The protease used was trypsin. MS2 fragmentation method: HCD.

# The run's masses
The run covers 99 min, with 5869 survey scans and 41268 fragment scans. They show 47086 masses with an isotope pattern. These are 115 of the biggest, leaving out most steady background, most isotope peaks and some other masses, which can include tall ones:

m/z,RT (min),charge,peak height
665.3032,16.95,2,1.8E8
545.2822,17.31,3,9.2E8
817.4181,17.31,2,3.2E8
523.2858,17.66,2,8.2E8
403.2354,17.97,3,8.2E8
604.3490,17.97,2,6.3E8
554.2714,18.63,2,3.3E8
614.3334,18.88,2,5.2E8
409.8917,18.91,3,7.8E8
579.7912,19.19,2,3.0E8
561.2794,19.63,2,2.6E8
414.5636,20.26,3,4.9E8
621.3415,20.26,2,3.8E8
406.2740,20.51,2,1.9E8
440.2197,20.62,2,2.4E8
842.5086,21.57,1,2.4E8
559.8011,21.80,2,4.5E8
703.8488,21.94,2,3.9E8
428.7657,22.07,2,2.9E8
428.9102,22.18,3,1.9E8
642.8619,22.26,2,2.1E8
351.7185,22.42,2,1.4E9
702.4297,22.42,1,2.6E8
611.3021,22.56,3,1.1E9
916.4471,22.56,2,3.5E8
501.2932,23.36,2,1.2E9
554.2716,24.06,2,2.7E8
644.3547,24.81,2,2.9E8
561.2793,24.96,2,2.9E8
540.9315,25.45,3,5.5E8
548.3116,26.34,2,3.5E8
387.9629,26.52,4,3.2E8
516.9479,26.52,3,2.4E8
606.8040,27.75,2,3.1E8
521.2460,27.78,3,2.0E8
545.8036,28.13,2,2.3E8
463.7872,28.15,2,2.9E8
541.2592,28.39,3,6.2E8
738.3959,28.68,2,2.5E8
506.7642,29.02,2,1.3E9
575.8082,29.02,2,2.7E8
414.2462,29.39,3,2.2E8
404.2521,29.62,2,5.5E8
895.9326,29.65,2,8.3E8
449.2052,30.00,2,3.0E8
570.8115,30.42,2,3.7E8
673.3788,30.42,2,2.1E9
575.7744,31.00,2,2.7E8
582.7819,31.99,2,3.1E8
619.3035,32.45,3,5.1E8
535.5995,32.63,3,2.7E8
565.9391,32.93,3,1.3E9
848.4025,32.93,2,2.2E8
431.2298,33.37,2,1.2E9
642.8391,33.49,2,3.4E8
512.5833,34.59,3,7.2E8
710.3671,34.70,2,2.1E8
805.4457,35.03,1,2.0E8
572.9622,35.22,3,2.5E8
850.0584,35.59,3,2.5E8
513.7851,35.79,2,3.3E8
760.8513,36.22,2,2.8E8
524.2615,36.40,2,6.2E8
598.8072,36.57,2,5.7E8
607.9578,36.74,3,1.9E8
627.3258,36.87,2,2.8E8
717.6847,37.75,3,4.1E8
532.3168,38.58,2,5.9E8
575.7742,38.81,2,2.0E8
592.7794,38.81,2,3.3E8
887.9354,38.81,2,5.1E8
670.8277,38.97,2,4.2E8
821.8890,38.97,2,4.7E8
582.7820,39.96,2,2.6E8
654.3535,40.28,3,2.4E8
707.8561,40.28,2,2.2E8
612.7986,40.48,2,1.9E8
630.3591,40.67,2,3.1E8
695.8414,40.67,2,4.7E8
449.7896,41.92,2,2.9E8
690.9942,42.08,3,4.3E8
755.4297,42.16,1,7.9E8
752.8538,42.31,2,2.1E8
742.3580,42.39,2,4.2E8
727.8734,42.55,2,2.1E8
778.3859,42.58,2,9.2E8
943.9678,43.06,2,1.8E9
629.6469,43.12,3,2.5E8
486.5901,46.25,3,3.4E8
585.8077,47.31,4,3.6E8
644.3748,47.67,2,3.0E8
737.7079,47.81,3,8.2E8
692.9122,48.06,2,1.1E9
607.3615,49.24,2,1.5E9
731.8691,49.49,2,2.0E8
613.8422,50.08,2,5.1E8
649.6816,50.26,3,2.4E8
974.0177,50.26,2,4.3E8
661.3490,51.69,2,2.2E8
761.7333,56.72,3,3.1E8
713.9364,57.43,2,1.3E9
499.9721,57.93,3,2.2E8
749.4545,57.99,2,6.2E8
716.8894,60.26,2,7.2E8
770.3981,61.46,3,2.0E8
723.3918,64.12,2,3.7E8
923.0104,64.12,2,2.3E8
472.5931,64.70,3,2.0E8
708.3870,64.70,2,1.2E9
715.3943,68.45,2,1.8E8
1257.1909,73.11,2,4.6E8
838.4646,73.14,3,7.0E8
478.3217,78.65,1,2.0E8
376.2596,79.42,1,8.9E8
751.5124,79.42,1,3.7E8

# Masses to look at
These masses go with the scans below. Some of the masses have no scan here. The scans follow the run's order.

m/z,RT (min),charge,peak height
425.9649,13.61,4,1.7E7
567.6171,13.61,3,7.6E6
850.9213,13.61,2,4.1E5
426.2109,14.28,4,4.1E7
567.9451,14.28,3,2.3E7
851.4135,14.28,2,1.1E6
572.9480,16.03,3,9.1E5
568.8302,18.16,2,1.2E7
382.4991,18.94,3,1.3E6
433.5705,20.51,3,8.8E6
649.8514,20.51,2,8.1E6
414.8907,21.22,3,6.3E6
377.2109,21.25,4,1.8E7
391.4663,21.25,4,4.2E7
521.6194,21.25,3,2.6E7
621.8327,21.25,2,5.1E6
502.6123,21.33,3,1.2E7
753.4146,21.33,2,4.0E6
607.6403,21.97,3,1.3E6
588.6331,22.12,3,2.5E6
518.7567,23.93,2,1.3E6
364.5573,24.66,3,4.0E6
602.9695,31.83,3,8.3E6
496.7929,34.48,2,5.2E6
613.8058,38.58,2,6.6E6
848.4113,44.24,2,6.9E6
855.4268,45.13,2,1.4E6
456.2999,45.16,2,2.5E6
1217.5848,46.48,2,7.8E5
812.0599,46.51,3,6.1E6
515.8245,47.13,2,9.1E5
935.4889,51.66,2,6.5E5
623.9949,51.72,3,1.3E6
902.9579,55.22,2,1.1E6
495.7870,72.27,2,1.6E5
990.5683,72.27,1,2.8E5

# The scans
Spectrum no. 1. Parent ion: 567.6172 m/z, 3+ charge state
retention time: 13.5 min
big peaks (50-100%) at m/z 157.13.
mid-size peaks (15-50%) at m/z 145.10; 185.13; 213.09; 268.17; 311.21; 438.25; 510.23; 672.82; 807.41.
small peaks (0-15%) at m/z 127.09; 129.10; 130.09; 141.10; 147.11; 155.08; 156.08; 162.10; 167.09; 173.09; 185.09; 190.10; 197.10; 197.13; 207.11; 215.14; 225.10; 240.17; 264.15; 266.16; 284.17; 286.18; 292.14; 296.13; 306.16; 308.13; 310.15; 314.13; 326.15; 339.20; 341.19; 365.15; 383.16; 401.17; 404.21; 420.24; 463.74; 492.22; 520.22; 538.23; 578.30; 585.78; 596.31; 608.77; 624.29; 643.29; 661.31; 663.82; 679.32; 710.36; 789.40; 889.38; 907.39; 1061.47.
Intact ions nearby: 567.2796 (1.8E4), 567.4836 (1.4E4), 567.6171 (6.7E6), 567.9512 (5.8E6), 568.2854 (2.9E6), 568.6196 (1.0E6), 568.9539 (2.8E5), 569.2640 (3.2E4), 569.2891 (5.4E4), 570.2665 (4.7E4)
Fragment assignments: 127.09 -> int PG-CO, 129.10 -> y1-H2O, 130.09 -> y1-NH3, 145.10 -> int TA-CO, 147.11 -> y1, 155.08 -> int PG, 157.13 -> a2, 173.09 -> int TA, 185.09 -> int PD-CO, 185.13 -> b2, 197.10 -> int SH-CO, 197.13 -> int LT-H2O, 213.09 -> int PD, 215.14 -> int LT, 225.10 -> int SH, 266.16 -> y2-H2O, 268.17 -> b3-H2O, 284.17 -> y2, 286.18 -> b3, 292.14 -> int PGH, 296.13 -> int PDT-H2O, 308.13 -> int TSH-H2O, 314.13 -> int PDT, 326.15 -> int TSH, 339.20 -> b4-H2O, 341.19 -> y3, 401.17 -> int PDTS, 404.21 -> y8(2+), 420.24 -> y4-H2O, 438.25 -> y4, 463.74 -> y9-H2O(2+), 538.23 -> int PDTSH, 578.30 -> y6-H2O, 596.31 -> y6, 624.29 -> y12(2+), 663.82 -> y13-H2O(2+), 672.82 -> y13(2+), 710.36 -> y7, 789.40 -> y8-H2O, 807.41 -> y8
Best hit: ALTAPDTSHPNGTPGHK
Estimated confidence: very strong, 99%

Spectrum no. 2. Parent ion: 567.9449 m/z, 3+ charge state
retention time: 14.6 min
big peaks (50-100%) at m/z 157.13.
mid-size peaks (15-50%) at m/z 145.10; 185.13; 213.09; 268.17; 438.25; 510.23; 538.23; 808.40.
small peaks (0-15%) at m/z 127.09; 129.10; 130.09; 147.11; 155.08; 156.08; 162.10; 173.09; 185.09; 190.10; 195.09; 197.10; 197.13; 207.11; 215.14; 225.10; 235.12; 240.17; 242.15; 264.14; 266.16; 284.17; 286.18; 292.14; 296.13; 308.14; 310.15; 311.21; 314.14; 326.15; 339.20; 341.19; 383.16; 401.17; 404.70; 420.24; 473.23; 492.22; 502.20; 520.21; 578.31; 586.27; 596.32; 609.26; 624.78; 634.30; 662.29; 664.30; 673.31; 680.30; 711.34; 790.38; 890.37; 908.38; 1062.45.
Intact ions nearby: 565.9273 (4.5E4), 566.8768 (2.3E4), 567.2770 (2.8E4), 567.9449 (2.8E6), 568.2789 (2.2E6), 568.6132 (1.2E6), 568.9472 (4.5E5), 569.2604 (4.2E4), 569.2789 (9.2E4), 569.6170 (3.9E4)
Relative to scan 1, this peptide measures about 0.98 Da heavier. Recurring here: scan 1's b2, b3, y1, y2, y3, y4 and y6. Shifted by that mass, divided by the ion's charge: that scan's y7 to 711.34, y8 to 808.40, y8(2+) to 404.70, y12(2+) to 624.78, y13(2+) to 673.31.
Fragment assignments: 127.09 -> int PG-CO, 129.10 -> y1-H2O, 130.09 -> y1-NH3, 145.10 -> int TA-CO, 147.11 -> y1, 155.08 -> int PG, 157.13 -> a2, 173.09 -> int TA, 185.09 -> int PD-CO, 185.13 -> b2, 195.09 -> int GH, 197.10 -> int SH-CO, 197.13 -> int LT-H2O, 213.09 -> int PD, 215.14 -> int LT, 225.10 -> int SH, 235.12 -> int HP, 266.16 -> y2-H2O, 268.17 -> b3-H2O, 284.17 -> y2, 286.18 -> b3, 292.14 -> int PGH, 296.13 -> int PDT-H2O, 308.14 -> int TSH-H2O, 314.14 -> int PDT, 326.15 -> int TSH, 339.20 -> b4-H2O, 341.19 -> y3, 401.17 -> int PDTS, 404.70 -> y8(2+), 420.24 -> y4-H2O, 438.25 -> y4, 473.23 -> y9(2+), 538.23 -> int PDTSH, 596.32 -> y6, 624.78 -> y12(2+), 664.30 -> y13-H2O(2+), 673.31 -> y13(2+), 711.34 -> y7, 790.38 -> y8-H2O, 808.40 -> y8
Best hit: ALTAPDTSHPN(+0.98)GTPGHK
Estimated confidence: very strong, 99%

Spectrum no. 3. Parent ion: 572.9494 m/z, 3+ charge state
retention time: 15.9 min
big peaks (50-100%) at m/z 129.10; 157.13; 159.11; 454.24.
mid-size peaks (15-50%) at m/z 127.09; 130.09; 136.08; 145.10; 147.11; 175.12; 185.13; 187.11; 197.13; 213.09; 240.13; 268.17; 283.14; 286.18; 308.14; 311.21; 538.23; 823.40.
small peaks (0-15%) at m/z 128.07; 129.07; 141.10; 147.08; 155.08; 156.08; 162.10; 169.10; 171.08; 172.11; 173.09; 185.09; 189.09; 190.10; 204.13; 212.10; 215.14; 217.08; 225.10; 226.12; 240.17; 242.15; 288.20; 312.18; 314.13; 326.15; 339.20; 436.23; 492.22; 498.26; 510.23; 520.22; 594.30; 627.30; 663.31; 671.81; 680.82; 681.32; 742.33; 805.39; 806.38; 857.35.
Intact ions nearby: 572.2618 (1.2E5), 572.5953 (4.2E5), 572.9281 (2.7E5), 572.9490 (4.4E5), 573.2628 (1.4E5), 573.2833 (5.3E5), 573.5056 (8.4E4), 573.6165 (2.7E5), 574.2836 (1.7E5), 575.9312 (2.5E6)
Fragment assignments: 129.10 -> y1-H2O, 130.09 -> y1-NH3, 147.11 -> y1, 157.13 -> a2, 185.13 -> b2, 268.17 -> b3-H2O, 286.18 -> b3, 308.14 -> int P(+15.99)GH, 314.13 -> int PDT, 326.15 -> int TSH, 339.20 -> b4-H2O, 436.23 -> y4-H2O, 454.24 -> y4, 538.23 -> int PDTSH, 594.30 -> y6-H2O, 671.81 -> y13-H2O(2+), 680.82 -> y13(2+), 681.32 -> y13(2+) 13C, 805.39 -> y8-H2O, 806.38 -> y8-NH3, 823.40 -> y8
Best hit: ALTAPDTSHPNGTP(+15.99)GHK
Estimated confidence: very weak, 35%
Alternatives: ALTAPDTSHPNGTPGH(+15.99)K, very weak, 5%; something else, weak, 60%
Too few site-determining ions to place the modification firmly.

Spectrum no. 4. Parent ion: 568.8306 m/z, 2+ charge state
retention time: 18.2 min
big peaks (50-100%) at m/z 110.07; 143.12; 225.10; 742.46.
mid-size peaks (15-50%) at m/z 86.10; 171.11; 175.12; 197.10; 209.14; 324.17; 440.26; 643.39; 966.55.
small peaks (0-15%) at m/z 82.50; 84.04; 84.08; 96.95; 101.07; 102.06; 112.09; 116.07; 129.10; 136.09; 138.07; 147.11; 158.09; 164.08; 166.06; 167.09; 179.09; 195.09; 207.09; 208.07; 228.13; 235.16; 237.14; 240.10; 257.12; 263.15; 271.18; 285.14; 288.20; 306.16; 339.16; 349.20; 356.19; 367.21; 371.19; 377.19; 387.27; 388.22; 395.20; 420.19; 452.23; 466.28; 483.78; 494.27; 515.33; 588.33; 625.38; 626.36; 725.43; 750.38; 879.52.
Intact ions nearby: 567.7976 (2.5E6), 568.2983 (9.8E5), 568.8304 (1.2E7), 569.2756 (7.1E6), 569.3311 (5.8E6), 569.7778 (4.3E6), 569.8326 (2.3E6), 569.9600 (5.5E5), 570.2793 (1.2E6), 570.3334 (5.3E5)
Fragment assignments: 84.04 -> Q-NH3 immonium, 86.10 -> L/I immonium, 101.07 -> Q immonium, 110.07 -> H immonium, 112.09 -> R-NH3 immonium, 143.12 -> a2, 158.09 -> y1-NH3, 171.11 -> b2, 175.12 -> y1, 197.10 -> int SH-CO, 207.09 -> int SH-H2O, 209.14 -> int HV-CO, 225.10 -> int SH, 228.13 -> int VQ, 237.14 -> int HV, 257.12 -> int QQ, 271.18 -> y2-NH3, 288.20 -> y2, 306.16 -> int VSH-H2O, 324.17 -> int VSH, 356.19 -> int VQQ, 367.21 -> a4, 377.19 -> b4-H2O, 387.27 -> y3, 395.20 -> b4, 440.26 -> y7(2+), 452.23 -> int SHVQ, 466.28 -> a5, 483.78 -> y8(2+), 494.27 -> b5, 515.33 -> y4, 626.36 -> y5-NH3, 643.39 -> y5, 725.43 -> y6-NH3, 742.46 -> y6, 879.52 -> y7, 966.55 -> y8
Best hit: AVSHVQQVLR
Estimated confidence: very strong, 99%

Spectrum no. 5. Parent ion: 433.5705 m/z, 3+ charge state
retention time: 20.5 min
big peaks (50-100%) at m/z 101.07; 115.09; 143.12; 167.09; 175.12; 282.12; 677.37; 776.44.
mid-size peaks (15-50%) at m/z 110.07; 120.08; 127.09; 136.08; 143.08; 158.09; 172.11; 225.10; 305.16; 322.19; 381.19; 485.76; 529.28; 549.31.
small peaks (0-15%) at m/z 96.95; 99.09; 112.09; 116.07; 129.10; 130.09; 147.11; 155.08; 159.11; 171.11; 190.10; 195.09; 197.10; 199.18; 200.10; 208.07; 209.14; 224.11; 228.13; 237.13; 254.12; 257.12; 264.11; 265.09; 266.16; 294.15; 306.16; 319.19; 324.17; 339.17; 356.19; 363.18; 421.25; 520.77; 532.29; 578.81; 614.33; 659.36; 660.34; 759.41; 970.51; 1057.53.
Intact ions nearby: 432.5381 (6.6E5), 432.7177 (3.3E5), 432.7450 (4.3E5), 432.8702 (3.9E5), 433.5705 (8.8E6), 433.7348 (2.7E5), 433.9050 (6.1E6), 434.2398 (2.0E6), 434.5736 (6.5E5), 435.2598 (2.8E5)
Fragment assignments: 101.07 -> Q immonium, 110.07 -> H immonium, 112.09 -> R-NH3 immonium, 115.09 -> a2, 120.08 -> F immonium, 143.08 -> b2, 143.12 -> int AV-CO, 158.09 -> y1-NH3, 171.11 -> int AV, 175.12 -> y1, 228.13 -> int VQ, 254.12 -> int SH(+57.02)-CO, 257.12 -> int QQ, 264.11 -> int SH(+57.02)-H2O, 266.16 -> int H(+57.02)V-CO, 282.12 -> int SH(+57.02), 294.15 -> int H(+57.02)V, 305.16 -> y2-NH3, 322.19 -> y2, 356.19 -> int VQQ, 363.18 -> int VSH(+57.02)-H2O, 381.19 -> int VSH(+57.02), 421.25 -> y3, 485.76 -> y7(2+), 520.77 -> y8-NH3(2+), 529.28 -> y8(2+), 532.29 -> y4-NH3, 549.31 -> y4, 578.81 -> y9(2+), 614.33 -> y10(2+), 660.34 -> y5-NH3, 677.37 -> y5, 759.41 -> y6-NH3, 776.44 -> y6, 970.51 -> y7
Best hit: AAVSH(+57.02)VQQVFR
Estimated confidence: strong, 90%

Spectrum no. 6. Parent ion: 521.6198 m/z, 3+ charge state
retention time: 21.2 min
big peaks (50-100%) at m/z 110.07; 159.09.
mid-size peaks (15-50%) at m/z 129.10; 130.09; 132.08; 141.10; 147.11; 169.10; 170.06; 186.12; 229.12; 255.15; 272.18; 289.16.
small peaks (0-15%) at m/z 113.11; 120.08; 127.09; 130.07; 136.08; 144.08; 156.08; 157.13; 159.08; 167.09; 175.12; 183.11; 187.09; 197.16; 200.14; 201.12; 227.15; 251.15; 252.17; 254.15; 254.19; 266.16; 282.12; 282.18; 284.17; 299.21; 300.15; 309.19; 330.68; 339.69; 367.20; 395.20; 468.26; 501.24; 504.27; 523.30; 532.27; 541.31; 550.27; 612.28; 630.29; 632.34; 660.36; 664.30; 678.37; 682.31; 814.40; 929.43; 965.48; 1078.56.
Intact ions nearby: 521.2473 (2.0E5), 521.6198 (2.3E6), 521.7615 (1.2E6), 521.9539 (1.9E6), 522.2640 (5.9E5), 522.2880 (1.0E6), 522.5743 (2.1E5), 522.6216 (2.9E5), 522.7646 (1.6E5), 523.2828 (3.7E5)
Fragment assignments: 110.07 -> H immonium, 129.10 -> y1-H2O, 130.09 -> y1-NH3, 147.11 -> y1, 159.08 -> int SA, 159.09 -> W immonium, 183.11 -> int LS-H2O, 201.12 -> int LS, 251.15 -> int LH, 266.16 -> y2-H2O, 272.18 -> a2, 282.12 -> int HGS, 284.17 -> y2, 299.21 -> int LK(+57.02), 330.68 -> y6-H2O(2+), 339.69 -> y6(2+), 395.20 -> y7-H2O(2+), 468.26 -> b3-NH3, 523.30 -> y5-H2O, 541.31 -> y5, 632.34 -> y11(2+), 660.36 -> y6-H2O, 678.37 -> y6, 965.48 -> y9, 1078.56 -> y10
Best hit: WLK(+57.02)LSAEHGSLHK
Estimated confidence: strong, 90%

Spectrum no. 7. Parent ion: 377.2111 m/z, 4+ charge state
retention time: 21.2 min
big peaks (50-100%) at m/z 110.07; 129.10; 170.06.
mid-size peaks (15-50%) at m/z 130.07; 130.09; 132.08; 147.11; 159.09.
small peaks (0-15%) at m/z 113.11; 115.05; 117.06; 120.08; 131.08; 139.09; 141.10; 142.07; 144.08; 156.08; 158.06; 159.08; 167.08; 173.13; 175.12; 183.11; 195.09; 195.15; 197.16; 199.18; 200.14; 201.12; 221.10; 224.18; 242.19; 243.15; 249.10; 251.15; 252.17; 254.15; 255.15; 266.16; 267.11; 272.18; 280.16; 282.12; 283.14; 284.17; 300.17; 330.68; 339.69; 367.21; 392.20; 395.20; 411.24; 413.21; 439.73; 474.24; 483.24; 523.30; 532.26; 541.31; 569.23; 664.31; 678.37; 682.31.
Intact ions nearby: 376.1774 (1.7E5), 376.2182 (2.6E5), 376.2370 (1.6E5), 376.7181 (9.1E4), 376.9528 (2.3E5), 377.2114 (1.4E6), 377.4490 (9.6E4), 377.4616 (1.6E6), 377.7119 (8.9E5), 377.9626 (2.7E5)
Compared with scan 6, this peptide measures about 57.02 Da lighter. The peaks in common include scan 6's y1, y2, y5, y6 and y6(2+).
Fragment assignments: 110.07 -> H immonium, 129.10 -> y1-H2O, 130.09 -> y1-NH3, 147.11 -> y1, 159.09 -> W immonium, 266.16 -> y2-H2O, 272.18 -> a2, 282.12 -> int HGS, 284.17 -> y2, 300.17 -> b2, 330.68 -> y6-H2O(2+), 339.69 -> y6(2+), 395.20 -> y7-H2O(2+), 411.24 -> b3-NH3, 439.73 -> y8(2+), 474.24 -> y9-H2O(2+), 483.24 -> y9(2+), 523.30 -> y5-H2O, 541.31 -> y5, 678.37 -> y6
Best hit: WLKLSAEHGSLHK
Estimated confidence: very strong, 99%

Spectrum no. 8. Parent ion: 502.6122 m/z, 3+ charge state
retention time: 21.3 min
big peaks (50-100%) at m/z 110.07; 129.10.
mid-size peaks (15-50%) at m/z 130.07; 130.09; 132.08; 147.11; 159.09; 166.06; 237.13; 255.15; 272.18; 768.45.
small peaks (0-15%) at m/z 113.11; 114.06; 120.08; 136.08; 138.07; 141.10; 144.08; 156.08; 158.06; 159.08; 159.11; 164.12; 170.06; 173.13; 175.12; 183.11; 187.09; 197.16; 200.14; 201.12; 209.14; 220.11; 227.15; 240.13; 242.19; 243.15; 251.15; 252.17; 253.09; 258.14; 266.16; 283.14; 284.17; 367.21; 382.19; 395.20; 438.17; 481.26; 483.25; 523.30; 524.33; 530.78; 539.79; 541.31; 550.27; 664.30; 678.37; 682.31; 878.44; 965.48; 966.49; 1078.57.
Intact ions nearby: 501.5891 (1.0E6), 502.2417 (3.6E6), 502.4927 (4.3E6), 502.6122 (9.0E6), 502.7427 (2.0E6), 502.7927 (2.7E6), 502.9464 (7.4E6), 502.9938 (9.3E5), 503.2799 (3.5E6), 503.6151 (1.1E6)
Same neutral mass as scan 7, in a different charge state and at about the same time. Recurring here: that scan's y1, y2, y5, y6 and y9(2+).
Fragment assignments: 110.07 -> H immonium, 129.10 -> y1-H2O, 130.09 -> y1-NH3, 147.11 -> y1, 159.08 -> int SA, 159.09 -> W immonium, 173.13 -> int LS-CO, 183.11 -> int LS-H2O, 201.12 -> int LS, 240.13 -> int GSL-H2O, 242.19 -> int LK, 251.15 -> int LH, 258.14 -> int GSL, 266.16 -> y2-H2O, 272.18 -> a2, 284.17 -> y2, 395.20 -> y7-H2O(2+), 483.25 -> y9(2+), 523.30 -> y5-H2O, 524.33 -> b4-NH3, 530.78 -> y10-H2O(2+), 539.79 -> y10(2+), 541.31 -> y5, 678.37 -> y6, 878.44 -> y8, 965.48 -> y9, 1078.57 -> y10
Best hit: WLKLSAEHGSLHK
Estimated confidence: very strong, 99%

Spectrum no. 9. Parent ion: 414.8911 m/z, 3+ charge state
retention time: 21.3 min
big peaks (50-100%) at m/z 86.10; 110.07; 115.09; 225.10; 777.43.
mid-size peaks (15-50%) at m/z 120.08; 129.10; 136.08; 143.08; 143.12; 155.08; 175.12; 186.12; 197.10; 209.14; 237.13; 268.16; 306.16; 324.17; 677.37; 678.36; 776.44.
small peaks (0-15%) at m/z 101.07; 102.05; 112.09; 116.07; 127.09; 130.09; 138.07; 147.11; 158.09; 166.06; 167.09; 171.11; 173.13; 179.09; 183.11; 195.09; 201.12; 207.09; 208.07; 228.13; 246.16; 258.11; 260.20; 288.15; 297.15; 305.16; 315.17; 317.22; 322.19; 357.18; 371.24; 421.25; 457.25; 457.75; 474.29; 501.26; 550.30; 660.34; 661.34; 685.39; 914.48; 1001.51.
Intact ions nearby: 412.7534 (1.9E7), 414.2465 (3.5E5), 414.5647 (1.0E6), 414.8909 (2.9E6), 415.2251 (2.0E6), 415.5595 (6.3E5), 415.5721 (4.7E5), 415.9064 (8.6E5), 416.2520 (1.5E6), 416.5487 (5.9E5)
Compared with scan 5, the neutral mass is about 56.04 Da lighter. Recurring here: scan 5's b2, y1, y2 and y3. Moved by the same mass, divided by the ion's charge: scan 5's y7 to 914.48, y7(2+) to 457.75, y8(2+) to 501.26.
Fragment assignments: 101.07 -> Q immonium, 110.07 -> H immonium, 112.09 -> R-NH3 immonium, 115.09 -> a2, 120.08 -> F immonium, 143.08 -> b2, 143.12 -> int AV-CO, 158.09 -> y1-NH3, 171.11 -> int AV, 175.12 -> y1, 197.10 -> int SH-CO, 207.09 -> int SH-H2O, 209.14 -> int HV-CO, 225.10 -> int SH, 228.13 -> int VQ, 237.13 -> int HV, 258.11 -> int QQ(+0.98), 305.16 -> y2-NH3, 306.16 -> int VSH-H2O, 322.19 -> y2, 324.17 -> int VSH, 357.18 -> int VQQ(+0.98), 421.25 -> y3, 457.75 -> y7(2+), 501.26 -> y8(2+), 550.30 -> y4, 678.36 -> y5, 777.43 -> y6, 914.48 -> y7, 1001.51 -> y8
Best hit: AAVSHVQQ(+0.98)VFR
Estimated confidence: strong, 95%

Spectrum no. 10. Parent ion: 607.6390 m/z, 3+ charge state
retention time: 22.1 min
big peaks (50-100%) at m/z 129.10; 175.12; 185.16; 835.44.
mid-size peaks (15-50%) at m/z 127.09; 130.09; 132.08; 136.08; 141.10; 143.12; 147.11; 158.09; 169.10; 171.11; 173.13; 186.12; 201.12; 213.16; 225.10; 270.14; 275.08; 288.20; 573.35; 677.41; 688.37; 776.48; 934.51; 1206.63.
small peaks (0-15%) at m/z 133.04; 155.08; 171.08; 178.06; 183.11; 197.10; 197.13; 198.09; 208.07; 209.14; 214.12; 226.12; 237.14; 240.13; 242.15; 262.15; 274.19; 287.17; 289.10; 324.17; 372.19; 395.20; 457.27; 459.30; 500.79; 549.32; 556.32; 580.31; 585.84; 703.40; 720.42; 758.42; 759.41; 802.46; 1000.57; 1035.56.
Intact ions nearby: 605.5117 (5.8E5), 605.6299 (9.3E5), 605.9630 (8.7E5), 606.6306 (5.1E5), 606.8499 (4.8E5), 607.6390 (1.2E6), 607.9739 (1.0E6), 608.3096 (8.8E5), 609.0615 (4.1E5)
Fragment assignments: 133.04 -> C(cam) immonium, 158.09 -> y1-NH3, 175.12 -> y1, 185.16 -> a2, 213.16 -> b2, 274.19 -> y2, 287.17 -> y4(2+), 372.19 -> int GNTV, 459.30 -> y3, 556.32 -> y4-NH3, 573.35 -> y4, 688.37 -> y5, 835.44 -> y6, 934.51 -> y7, 1035.56 -> y8, 1206.63 -> y10
Best hit: IVNC(+57.02)QGNTVFDNK(+57.02)VR
Estimated confidence: strong, 90%

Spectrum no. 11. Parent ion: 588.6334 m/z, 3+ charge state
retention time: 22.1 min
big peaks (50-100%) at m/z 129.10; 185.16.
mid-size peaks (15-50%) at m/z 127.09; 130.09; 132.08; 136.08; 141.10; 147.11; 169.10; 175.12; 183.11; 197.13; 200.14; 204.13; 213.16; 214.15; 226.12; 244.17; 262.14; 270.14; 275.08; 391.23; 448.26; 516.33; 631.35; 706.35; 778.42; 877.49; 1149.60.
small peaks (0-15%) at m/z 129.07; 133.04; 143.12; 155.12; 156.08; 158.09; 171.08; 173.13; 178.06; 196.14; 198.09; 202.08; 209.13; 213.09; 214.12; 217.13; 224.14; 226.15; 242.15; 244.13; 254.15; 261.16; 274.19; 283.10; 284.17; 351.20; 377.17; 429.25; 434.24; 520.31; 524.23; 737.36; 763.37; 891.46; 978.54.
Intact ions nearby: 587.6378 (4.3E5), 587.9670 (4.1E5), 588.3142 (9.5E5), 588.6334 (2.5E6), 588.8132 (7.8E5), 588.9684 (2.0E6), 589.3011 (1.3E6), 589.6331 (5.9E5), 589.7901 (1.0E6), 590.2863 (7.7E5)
Compared with scan 10, the neutral mass is about 57.02 Da lighter. Shared peaks include that scan's b2, y1 and y2. Moved by the same mass: that scan's y4 to 516.33, y5 to 631.35, y6 to 778.42, y7 to 877.49, y8 to 978.54.
Fragment assignments: 133.04 -> C(cam) immonium, 158.09 -> y1-NH3, 175.12 -> y1, 185.16 -> a2, 213.16 -> b2, 274.19 -> y2, 516.33 -> y4, 631.35 -> y5, 778.42 -> y6, 877.49 -> y7, 978.54 -> y8, 1149.60 -> y10
Best hit: IVNC(+57.02)QGNTVFDNKVR
Estimated confidence: very strong, 99%

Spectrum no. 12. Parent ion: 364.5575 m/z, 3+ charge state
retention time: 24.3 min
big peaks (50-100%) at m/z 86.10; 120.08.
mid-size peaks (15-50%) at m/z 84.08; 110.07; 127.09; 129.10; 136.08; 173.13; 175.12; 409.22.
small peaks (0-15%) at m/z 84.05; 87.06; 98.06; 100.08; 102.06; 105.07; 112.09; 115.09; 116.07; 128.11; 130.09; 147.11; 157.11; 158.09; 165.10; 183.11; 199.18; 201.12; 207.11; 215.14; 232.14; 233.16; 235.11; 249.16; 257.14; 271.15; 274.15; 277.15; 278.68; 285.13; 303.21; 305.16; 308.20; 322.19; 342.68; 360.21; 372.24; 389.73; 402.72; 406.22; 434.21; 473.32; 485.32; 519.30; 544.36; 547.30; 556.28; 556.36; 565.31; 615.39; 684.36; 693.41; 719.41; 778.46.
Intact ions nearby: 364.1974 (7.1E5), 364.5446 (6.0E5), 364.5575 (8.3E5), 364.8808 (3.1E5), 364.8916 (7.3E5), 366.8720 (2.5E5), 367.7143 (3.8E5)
Fragment assignments: 84.05 -> E-H2O immonium, 84.08 -> K-NH3 immonium, 86.10 -> L/I immonium, 102.06 -> E immonium, 112.09 -> R-NH3 immonium, 120.08 -> F immonium, 129.10 -> y1-H2O, 130.09 -> y1-NH3, 147.11 -> y1, 277.15 -> y2-NH3, 278.68 -> b5(2+), 372.24 -> b3, 485.32 -> b4, 556.36 -> b5
Best hit: KRSIAEIFK
Estimated confidence: strong, 85%
Alternatives: something else, very weak, 15%

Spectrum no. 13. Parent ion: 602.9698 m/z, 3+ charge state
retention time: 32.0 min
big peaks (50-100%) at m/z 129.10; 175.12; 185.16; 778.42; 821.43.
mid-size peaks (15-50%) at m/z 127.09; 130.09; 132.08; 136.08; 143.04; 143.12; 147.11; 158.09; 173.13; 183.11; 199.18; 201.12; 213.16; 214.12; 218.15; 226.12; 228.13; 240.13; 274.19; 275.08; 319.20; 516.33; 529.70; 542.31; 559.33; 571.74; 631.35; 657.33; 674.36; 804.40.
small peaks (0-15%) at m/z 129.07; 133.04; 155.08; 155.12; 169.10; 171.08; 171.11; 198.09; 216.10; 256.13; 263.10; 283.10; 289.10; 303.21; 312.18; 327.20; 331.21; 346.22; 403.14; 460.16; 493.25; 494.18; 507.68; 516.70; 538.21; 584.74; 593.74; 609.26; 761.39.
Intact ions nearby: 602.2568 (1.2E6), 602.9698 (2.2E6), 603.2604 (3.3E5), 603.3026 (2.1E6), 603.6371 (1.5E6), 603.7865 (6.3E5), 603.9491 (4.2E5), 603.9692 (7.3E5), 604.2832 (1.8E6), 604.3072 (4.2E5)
Compared with scan 10, this peptide measures about 14.01 Da lighter. The peaks in common include scan 10's b2, y1 and y2. Shifted by that mass: scan 10's y4 to 559.33, y5 to 674.36, y6 to 821.43.
Fragment assignments: 133.04 -> C(cam) immonium, 158.09 -> y1-NH3, 175.12 -> y1, 185.16 -> a2, 213.16 -> b2, 274.19 -> y2, 327.20 -> b3, 403.14 -> int NC(+57.02)Q, 460.16 -> int NC(+57.02)QG, 542.31 -> y4-NH3, 559.33 -> y4, 657.33 -> y5-NH3, 674.36 -> y5, 804.40 -> y6-NH3, 821.43 -> y6
Best hit: IVNC(+57.02)QGNTVFDNK(+43.01)VR
Estimated confidence: strong, 90%

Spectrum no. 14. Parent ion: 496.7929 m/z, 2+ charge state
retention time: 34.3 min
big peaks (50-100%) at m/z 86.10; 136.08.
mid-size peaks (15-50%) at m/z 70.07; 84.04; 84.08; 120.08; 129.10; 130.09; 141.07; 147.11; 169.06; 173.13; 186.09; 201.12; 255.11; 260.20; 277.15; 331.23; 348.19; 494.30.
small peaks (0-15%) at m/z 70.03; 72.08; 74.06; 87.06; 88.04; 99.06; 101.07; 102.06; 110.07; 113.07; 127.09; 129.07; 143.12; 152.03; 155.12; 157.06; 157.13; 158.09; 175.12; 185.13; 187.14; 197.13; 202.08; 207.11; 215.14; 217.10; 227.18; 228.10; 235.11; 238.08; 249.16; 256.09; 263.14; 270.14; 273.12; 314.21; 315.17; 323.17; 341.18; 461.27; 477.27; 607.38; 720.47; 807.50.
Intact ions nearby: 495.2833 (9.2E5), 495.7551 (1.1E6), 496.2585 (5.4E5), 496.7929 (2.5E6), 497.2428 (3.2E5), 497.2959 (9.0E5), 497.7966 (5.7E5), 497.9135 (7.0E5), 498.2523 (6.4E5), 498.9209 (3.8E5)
Fragment assignments: 84.08 -> K-NH3 immonium, 86.10 -> L/I immonium, 87.06 -> N immonium, 129.10 -> y1-H2O, 130.09 -> y1-NH3, 136.08 -> Y immonium, 147.11 -> y1, 157.13 -> int AL-CO, 158.09 -> a2, 169.06 -> b2-NH3, 173.13 -> int SI-CO, 185.13 -> int AL, 186.09 -> b2, 201.12 -> int SI, 202.08 -> int NS, 207.11 -> int YA-CO, 227.18 -> int II, 235.11 -> int YA, 249.16 -> int IY-CO, 255.11 -> b3-H2O, 256.09 -> b3-NH3, 260.20 -> y2, 273.12 -> b3, 277.15 -> int IY, 314.21 -> y3-NH3, 315.17 -> int NSI, 331.23 -> y3, 348.19 -> int IYA, 461.27 -> y8(2+), 477.27 -> y4-NH3, 494.30 -> y4, 607.38 -> y5, 720.47 -> y6, 807.50 -> y7
Best hit: ANSIIYALK
Estimated confidence: weak, 50%
Alternatives: ANSILYALK, weak, 50%
Mass alone cannot separate the I and L versions.

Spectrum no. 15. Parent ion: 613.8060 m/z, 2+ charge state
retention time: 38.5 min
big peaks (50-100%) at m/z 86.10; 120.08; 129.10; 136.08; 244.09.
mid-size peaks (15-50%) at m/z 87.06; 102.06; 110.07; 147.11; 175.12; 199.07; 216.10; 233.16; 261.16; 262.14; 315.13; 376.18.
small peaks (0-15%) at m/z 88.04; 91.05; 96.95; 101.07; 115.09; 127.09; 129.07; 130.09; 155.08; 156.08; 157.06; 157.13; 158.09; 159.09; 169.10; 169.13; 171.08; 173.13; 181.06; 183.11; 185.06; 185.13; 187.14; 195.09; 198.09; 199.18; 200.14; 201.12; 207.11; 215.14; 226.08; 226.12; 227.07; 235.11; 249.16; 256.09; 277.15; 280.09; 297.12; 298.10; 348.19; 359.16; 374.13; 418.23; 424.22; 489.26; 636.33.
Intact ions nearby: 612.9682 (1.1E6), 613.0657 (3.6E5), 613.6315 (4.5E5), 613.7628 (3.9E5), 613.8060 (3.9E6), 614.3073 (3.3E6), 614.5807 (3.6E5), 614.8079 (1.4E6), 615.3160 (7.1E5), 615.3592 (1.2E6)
Fragment assignments: 86.10 -> L/I immonium, 87.06 -> a1, 88.04 -> D immonium, 102.06 -> E immonium, 120.08 -> F immonium, 129.10 -> y1-H2O, 130.09 -> y1-NH3, 136.08 -> Y immonium, 147.11 -> y1, 207.11 -> int AY-CO, 216.10 -> a2, 226.08 -> b2-H2O, 227.07 -> b2-NH3, 233.16 -> int LF-CO, 235.11 -> int AY, 244.09 -> b2, 249.16 -> int YL-CO, 261.16 -> int LF, 262.14 -> y2, 277.15 -> int YL, 297.12 -> b3-H2O, 298.10 -> b3-NH3, 315.13 -> b3, 348.19 -> int AYL, 359.16 -> y3-NH3, 376.18 -> y3, 424.22 -> int YLF, 489.26 -> y4, 636.33 -> y5
Best hit: NEAYLFINDK
Estimated confidence: very strong, 99%

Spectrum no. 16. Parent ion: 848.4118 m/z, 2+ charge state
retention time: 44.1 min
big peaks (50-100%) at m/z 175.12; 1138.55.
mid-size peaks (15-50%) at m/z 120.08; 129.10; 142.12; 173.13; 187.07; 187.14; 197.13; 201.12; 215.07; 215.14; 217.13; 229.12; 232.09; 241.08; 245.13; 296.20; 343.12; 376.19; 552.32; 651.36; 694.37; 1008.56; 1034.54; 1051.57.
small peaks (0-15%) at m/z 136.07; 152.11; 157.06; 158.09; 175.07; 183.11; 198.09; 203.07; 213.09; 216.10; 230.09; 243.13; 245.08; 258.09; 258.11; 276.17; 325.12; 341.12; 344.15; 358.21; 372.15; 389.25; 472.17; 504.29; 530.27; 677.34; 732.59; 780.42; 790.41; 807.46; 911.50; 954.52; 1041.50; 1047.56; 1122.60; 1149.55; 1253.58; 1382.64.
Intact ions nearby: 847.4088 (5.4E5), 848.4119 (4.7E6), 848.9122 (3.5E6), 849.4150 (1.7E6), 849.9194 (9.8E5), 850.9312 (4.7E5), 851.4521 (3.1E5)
Fragment assignments: 136.07 -> Y immonium, 158.09 -> y1-NH3, 175.12 -> y1, 187.14 -> a2, 197.13 -> b2-H2O, 215.14 -> b2, 276.17 -> y2, 296.20 -> b3-H2O, 344.15 -> int VED, 389.25 -> y3, 552.32 -> y4, 780.42 -> y6, 1041.50 -> y8, 1138.55 -> y9, 1253.58 -> y10, 1382.64 -> y11
Best hit: LTVEDPC(+57.02)TVEYITR
Estimated confidence: strong, 90%

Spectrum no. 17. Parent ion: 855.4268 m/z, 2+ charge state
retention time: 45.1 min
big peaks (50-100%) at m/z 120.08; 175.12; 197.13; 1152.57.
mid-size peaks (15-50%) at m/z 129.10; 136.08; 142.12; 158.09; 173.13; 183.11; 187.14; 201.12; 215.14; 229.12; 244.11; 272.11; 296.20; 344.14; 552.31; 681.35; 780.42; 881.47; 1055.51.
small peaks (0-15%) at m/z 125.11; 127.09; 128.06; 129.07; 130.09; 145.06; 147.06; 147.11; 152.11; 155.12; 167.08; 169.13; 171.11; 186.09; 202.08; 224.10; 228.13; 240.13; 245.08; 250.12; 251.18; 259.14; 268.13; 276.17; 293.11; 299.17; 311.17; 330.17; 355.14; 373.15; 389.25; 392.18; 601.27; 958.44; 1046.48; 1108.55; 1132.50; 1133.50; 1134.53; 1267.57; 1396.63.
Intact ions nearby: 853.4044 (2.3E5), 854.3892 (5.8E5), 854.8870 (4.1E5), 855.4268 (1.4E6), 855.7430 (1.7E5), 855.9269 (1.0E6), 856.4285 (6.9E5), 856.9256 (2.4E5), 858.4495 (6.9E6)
Against scan 16, this peptide measures about 14.03 Da heavier. The peaks in common include that scan's b2, y1, y2, y3, y4 and y6. Shifted by that mass: that scan's y8 to 1055.51, y9 to 1152.57.
Fragment assignments: 136.08 -> Y immonium, 158.09 -> y1-NH3, 173.13 -> int TV-CO, 175.12 -> y1, 183.11 -> int TV-H2O, 187.14 -> a2, 197.13 -> b2-H2O, 201.12 -> int TV, 215.14 -> b2, 229.12 -> int VE, 244.11 -> int PC(+71.04)-CO, 245.08 -> int ED, 259.14 -> y2-NH3, 272.11 -> int PC(+71.04), 276.17 -> y2, 293.11 -> int EY, 296.20 -> b3-H2O, 330.17 -> int TVE, 344.14 -> int VED, 355.14 -> int PC(+71.04)T-H2O, 373.15 -> int PC(+71.04)T, 389.25 -> y3, 392.18 -> int VEY, 552.31 -> y4, 601.27 -> int PC(+71.04)TVE, 681.35 -> y5, 780.42 -> y6, 881.47 -> y7, 1055.51 -> y8, 1152.57 -> y9, 1396.63 -> y11
Best hit: LTVEDPC(+71.04)TVEYITR
Estimated confidence: strong, 90%

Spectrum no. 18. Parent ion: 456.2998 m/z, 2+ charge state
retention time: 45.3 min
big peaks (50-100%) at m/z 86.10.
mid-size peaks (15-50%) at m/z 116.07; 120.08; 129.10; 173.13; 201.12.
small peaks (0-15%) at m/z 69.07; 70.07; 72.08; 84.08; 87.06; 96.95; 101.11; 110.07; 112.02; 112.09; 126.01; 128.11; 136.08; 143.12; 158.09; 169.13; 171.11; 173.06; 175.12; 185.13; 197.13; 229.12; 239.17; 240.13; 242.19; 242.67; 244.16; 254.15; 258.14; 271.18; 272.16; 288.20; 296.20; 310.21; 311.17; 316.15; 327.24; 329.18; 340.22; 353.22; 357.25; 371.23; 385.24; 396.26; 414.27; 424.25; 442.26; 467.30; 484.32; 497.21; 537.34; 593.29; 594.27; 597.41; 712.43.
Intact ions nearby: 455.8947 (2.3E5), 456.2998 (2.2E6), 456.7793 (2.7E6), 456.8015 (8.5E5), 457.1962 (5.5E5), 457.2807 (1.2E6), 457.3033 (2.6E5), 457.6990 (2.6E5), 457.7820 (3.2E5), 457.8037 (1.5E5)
Fragment assignments: 70.07 -> P immonium, 84.08 -> K-NH3 immonium, 86.10 -> L/I immonium, 101.11 -> K immonium, 116.07 -> y1, 143.12 -> a2, 171.11 -> b2, 173.13 -> int LS-CO, 185.13 -> int LA, 201.12 -> int LS, 240.13 -> int GLS-H2O, 242.19 -> int LK, 244.16 -> y2, 254.15 -> int SLA-H2O, 258.14 -> int GLS, 272.16 -> int SLA, 340.22 -> y3-NH3, 353.22 -> b4-H2O, 357.25 -> y3, 371.23 -> b4, 385.24 -> int LSLA, 537.34 -> b6-H2O
Best hit: IGLSLALKP
Estimated confidence: very strong, 98%

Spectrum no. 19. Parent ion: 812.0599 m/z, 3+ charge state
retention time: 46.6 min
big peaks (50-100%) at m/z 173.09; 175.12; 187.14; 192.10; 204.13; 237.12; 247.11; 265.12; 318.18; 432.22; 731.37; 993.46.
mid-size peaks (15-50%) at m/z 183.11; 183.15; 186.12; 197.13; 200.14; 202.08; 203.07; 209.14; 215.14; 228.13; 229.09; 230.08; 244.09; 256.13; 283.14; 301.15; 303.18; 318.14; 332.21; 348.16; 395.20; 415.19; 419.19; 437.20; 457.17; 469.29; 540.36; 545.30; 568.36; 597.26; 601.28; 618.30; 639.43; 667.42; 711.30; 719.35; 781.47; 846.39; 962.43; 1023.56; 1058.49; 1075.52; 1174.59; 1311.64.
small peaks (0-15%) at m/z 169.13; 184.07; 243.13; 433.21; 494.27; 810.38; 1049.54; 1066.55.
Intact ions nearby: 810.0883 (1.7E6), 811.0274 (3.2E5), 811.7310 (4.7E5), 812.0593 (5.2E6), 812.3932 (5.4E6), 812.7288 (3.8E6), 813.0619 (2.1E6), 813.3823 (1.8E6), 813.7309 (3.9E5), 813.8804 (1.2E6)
Fragment assignments: 173.09 -> b2, 186.12 -> y2-H2O, 204.13 -> y2, 301.15 -> y3-NH3, 318.14 -> b3-H2O, 318.18 -> y3, 395.20 -> int GTVH, 415.19 -> y4-NH3, 419.19 -> b4-H2O, 432.22 -> y4, 437.20 -> b4, 601.28 -> y5-NH3, 618.30 -> y5, 719.35 -> y6, 962.43 -> y8, 993.46 -> b18-NH3(2+), 1058.49 -> y9-NH3, 1075.52 -> y9, 1174.59 -> y10, 1311.64 -> y11
Best hit: ATYTLNSDGTVHVLNETWNNGK
Estimated confidence: very strong, 99%

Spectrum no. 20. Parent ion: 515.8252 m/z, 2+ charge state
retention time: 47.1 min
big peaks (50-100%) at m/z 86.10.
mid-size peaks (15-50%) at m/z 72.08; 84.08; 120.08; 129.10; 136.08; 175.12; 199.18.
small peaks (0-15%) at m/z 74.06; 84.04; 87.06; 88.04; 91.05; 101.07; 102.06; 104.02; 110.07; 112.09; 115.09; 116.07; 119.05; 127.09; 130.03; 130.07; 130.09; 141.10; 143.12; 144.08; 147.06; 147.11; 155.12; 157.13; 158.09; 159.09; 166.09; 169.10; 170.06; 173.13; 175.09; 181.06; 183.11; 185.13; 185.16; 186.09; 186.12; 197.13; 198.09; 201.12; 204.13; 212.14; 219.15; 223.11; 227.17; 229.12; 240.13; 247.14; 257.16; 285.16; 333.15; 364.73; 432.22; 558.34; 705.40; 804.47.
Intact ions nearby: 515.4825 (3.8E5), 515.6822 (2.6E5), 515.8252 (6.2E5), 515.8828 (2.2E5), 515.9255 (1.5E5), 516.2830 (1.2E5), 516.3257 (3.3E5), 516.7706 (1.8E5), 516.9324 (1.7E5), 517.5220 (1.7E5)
Fragment assignments: 72.08 -> V immonium, 84.04 -> Q-NH3 immonium, 86.10 -> L/I immonium, 101.07 -> Q immonium, 112.09 -> R-NH3 immonium, 120.08 -> F immonium, 158.09 -> y1-NH3, 175.12 -> y1, 186.09 -> int GQ, 199.18 -> a2, 219.15 -> int VF-CO, 227.17 -> b2, 247.14 -> int VF, 257.16 -> y2-NH3, 285.16 -> int GQV, 333.15 -> int FGQ, 432.22 -> int VFGQ, 558.34 -> y5, 705.40 -> y6, 804.47 -> y7
Best hit: LIVFGQVVR
Estimated confidence: very strong, 99%

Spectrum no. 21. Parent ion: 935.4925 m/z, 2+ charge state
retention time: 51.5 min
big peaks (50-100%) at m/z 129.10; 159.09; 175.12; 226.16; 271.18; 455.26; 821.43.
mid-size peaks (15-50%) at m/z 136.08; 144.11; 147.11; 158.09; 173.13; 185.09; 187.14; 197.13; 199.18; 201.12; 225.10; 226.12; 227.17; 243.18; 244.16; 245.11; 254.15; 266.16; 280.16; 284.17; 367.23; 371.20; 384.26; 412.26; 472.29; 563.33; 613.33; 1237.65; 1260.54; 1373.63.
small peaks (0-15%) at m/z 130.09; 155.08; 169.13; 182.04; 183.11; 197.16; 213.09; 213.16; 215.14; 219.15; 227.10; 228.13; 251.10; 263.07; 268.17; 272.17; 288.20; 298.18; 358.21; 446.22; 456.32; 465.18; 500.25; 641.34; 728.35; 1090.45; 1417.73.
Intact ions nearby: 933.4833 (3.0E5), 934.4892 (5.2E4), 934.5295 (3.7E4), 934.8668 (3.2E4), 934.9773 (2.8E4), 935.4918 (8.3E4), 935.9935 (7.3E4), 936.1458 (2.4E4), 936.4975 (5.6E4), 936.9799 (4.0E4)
Fragment assignments: 129.10 -> y1-H2O, 130.09 -> y1-NH3, 144.11 -> a1, 147.11 -> y1, 243.18 -> a2, 254.15 -> b2-NH3, 266.16 -> y2-H2O, 271.18 -> b2, 284.17 -> y2, 367.23 -> b3-NH3, 371.20 -> y3, 384.26 -> b3, 500.25 -> y4, 613.33 -> y5, 728.35 -> y6, 1090.45 -> y9, 1260.54 -> y11, 1373.63 -> y12
Best hit: K(+43.01)VLLLGLSC(+57.02)DDLESHK
Estimated confidence: strong, 90%

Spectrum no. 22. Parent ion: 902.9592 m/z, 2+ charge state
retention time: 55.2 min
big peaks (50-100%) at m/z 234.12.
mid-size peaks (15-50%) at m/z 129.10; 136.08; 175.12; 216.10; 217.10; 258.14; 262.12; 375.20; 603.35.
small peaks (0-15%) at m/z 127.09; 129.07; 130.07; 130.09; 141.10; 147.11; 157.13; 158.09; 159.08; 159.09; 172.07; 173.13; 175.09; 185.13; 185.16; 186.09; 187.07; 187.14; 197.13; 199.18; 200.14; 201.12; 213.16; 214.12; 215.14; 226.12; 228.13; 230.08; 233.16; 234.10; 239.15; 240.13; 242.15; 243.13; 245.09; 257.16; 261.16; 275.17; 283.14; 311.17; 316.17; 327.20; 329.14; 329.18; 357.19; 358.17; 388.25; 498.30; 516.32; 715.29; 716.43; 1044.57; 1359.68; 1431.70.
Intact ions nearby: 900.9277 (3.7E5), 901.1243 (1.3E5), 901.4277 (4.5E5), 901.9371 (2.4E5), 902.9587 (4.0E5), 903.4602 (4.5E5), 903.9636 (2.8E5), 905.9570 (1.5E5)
Fragment assignments: 129.07 -> int AG, 129.10 -> y1-H2O, 130.09 -> y1-NH3, 147.11 -> y1, 157.13 -> int LA-CO, 159.08 -> int GE-CO, 173.13 -> int IS-CO, 185.13 -> int LA, 185.16 -> int VI-CO, 187.07 -> int GE, 201.12 -> int IS, 213.16 -> int VI, 214.12 -> int NV, 216.10 -> int SQ, 230.08 -> int DN, 233.16 -> int FL-CO, 234.12 -> a2, 242.15 -> int QI, 245.09 -> b2-NH3, 257.16 -> y2-H2O, 258.14 -> y2-NH3, 261.16 -> int FL, 262.12 -> b2, 275.17 -> y2, 311.17 -> int ISQ-H2O, 327.20 -> int NVI, 329.14 -> int DNV, 329.18 -> int ISQ, 357.19 -> b3-H2O, 358.17 -> b3-NH3, 375.20 -> b3, 388.25 -> y3, 498.30 -> y4-H2O, 516.32 -> y4, 603.35 -> y5, 716.43 -> y6, 1044.57 -> y9, 1359.68 -> y12
Best hit: NFLAGEEDNVISQIQK
Estimated confidence: very strong, 99%

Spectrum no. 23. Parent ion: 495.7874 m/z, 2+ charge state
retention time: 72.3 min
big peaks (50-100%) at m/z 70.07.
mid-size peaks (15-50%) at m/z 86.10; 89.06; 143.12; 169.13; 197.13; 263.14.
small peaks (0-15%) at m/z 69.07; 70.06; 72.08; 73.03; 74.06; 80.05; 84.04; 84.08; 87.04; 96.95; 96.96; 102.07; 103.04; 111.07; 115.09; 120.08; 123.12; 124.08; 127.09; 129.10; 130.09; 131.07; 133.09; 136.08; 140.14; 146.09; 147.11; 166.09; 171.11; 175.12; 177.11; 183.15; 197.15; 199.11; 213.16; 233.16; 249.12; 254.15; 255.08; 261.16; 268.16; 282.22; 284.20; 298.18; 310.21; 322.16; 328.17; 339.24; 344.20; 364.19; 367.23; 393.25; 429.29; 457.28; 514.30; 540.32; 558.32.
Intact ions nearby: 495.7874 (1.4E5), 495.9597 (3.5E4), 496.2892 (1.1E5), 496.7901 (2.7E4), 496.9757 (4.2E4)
Fragment assignments: 70.07 -> P immonium, 72.08 -> V immonium, 74.06 -> T immonium, 86.10 -> L/I immonium, 120.08 -> F immonium, 143.12 -> a2, 166.09 -> y1, 169.13 -> int PV-CO, 171.11 -> b2, 197.13 -> int PV, 199.11 -> int TP, 213.16 -> int VI, 233.16 -> int IF-CO, 249.12 -> int FT, 261.16 -> int IF, 263.14 -> y2, 268.16 -> b3, 310.21 -> int LPV, 339.24 -> a4, 364.19 -> y3, 367.23 -> b4, 457.28 -> int PVIF, 558.32 -> int PVIFT
Best hit: GLPVIFTPF
Estimated confidence: very strong, 98%

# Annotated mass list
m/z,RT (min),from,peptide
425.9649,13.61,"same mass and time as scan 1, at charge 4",ALTAPDTSHPNGTPGHK
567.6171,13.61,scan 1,ALTAPDTSHPNGTPGHK
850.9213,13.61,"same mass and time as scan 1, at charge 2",ALTAPDTSHPNGTPGHK
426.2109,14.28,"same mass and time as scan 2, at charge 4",ALTAPDTSHPN(+0.98)GTPGHK
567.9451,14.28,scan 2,ALTAPDTSHPN(+0.98)GTPGHK
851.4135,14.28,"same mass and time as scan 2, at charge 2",ALTAPDTSHPN(+0.98)GTPGHK
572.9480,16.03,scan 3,ALTAPDTSHPNGTP(+15.99)GHK (only a guess)
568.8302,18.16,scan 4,AVSHVQQVLR
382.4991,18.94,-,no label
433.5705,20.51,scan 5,AAVSH(+57.02)VQQVFR
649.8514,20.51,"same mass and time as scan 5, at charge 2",AAVSH(+57.02)VQQVFR
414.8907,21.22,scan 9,AAVSHVQQ(+0.98)VFR
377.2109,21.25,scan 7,WLKLSAEHGSLHK
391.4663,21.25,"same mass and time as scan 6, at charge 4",WLK(+57.02)LSAEHGSLHK
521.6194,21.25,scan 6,WLK(+57.02)LSAEHGSLHK
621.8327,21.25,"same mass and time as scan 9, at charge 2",AAVSHVQQ(+0.98)VFR
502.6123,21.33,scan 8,WLKLSAEHGSLHK
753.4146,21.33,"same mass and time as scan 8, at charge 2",WLKLSAEHGSLHK
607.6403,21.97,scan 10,IVNC(+57.02)QGNTVFDNK(+57.02)VR
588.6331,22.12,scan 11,IVNC(+57.02)QGNTVFDNKVR
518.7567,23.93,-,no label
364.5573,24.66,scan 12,KRSIAEIFK
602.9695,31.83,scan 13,IVNC(+57.02)QGNTVFDNK(+43.01)VR
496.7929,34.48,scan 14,ANSIIYALK (I or L uncertain)
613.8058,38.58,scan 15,NEAYLFINDK
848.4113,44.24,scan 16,LTVEDPC(+57.02)TVEYITR
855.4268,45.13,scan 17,LTVEDPC(+71.04)TVEYITR
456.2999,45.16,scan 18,IGLSLALKP
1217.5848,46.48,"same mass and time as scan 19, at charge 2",ATYTLNSDGTVHVLNETWNNGK
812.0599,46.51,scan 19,ATYTLNSDGTVHVLNETWNNGK
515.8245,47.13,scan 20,LIVFGQVVR
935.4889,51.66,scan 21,K(+43.01)VLLLGLSC(+57.02)DDLESHK
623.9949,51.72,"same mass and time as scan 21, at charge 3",K(+43.01)VLLLGLSC(+57.02)DDLESHK
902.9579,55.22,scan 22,NFLAGEEDNVISQIQK
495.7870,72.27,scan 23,GLPVIFTPF
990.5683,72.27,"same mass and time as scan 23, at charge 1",GLPVIFTPF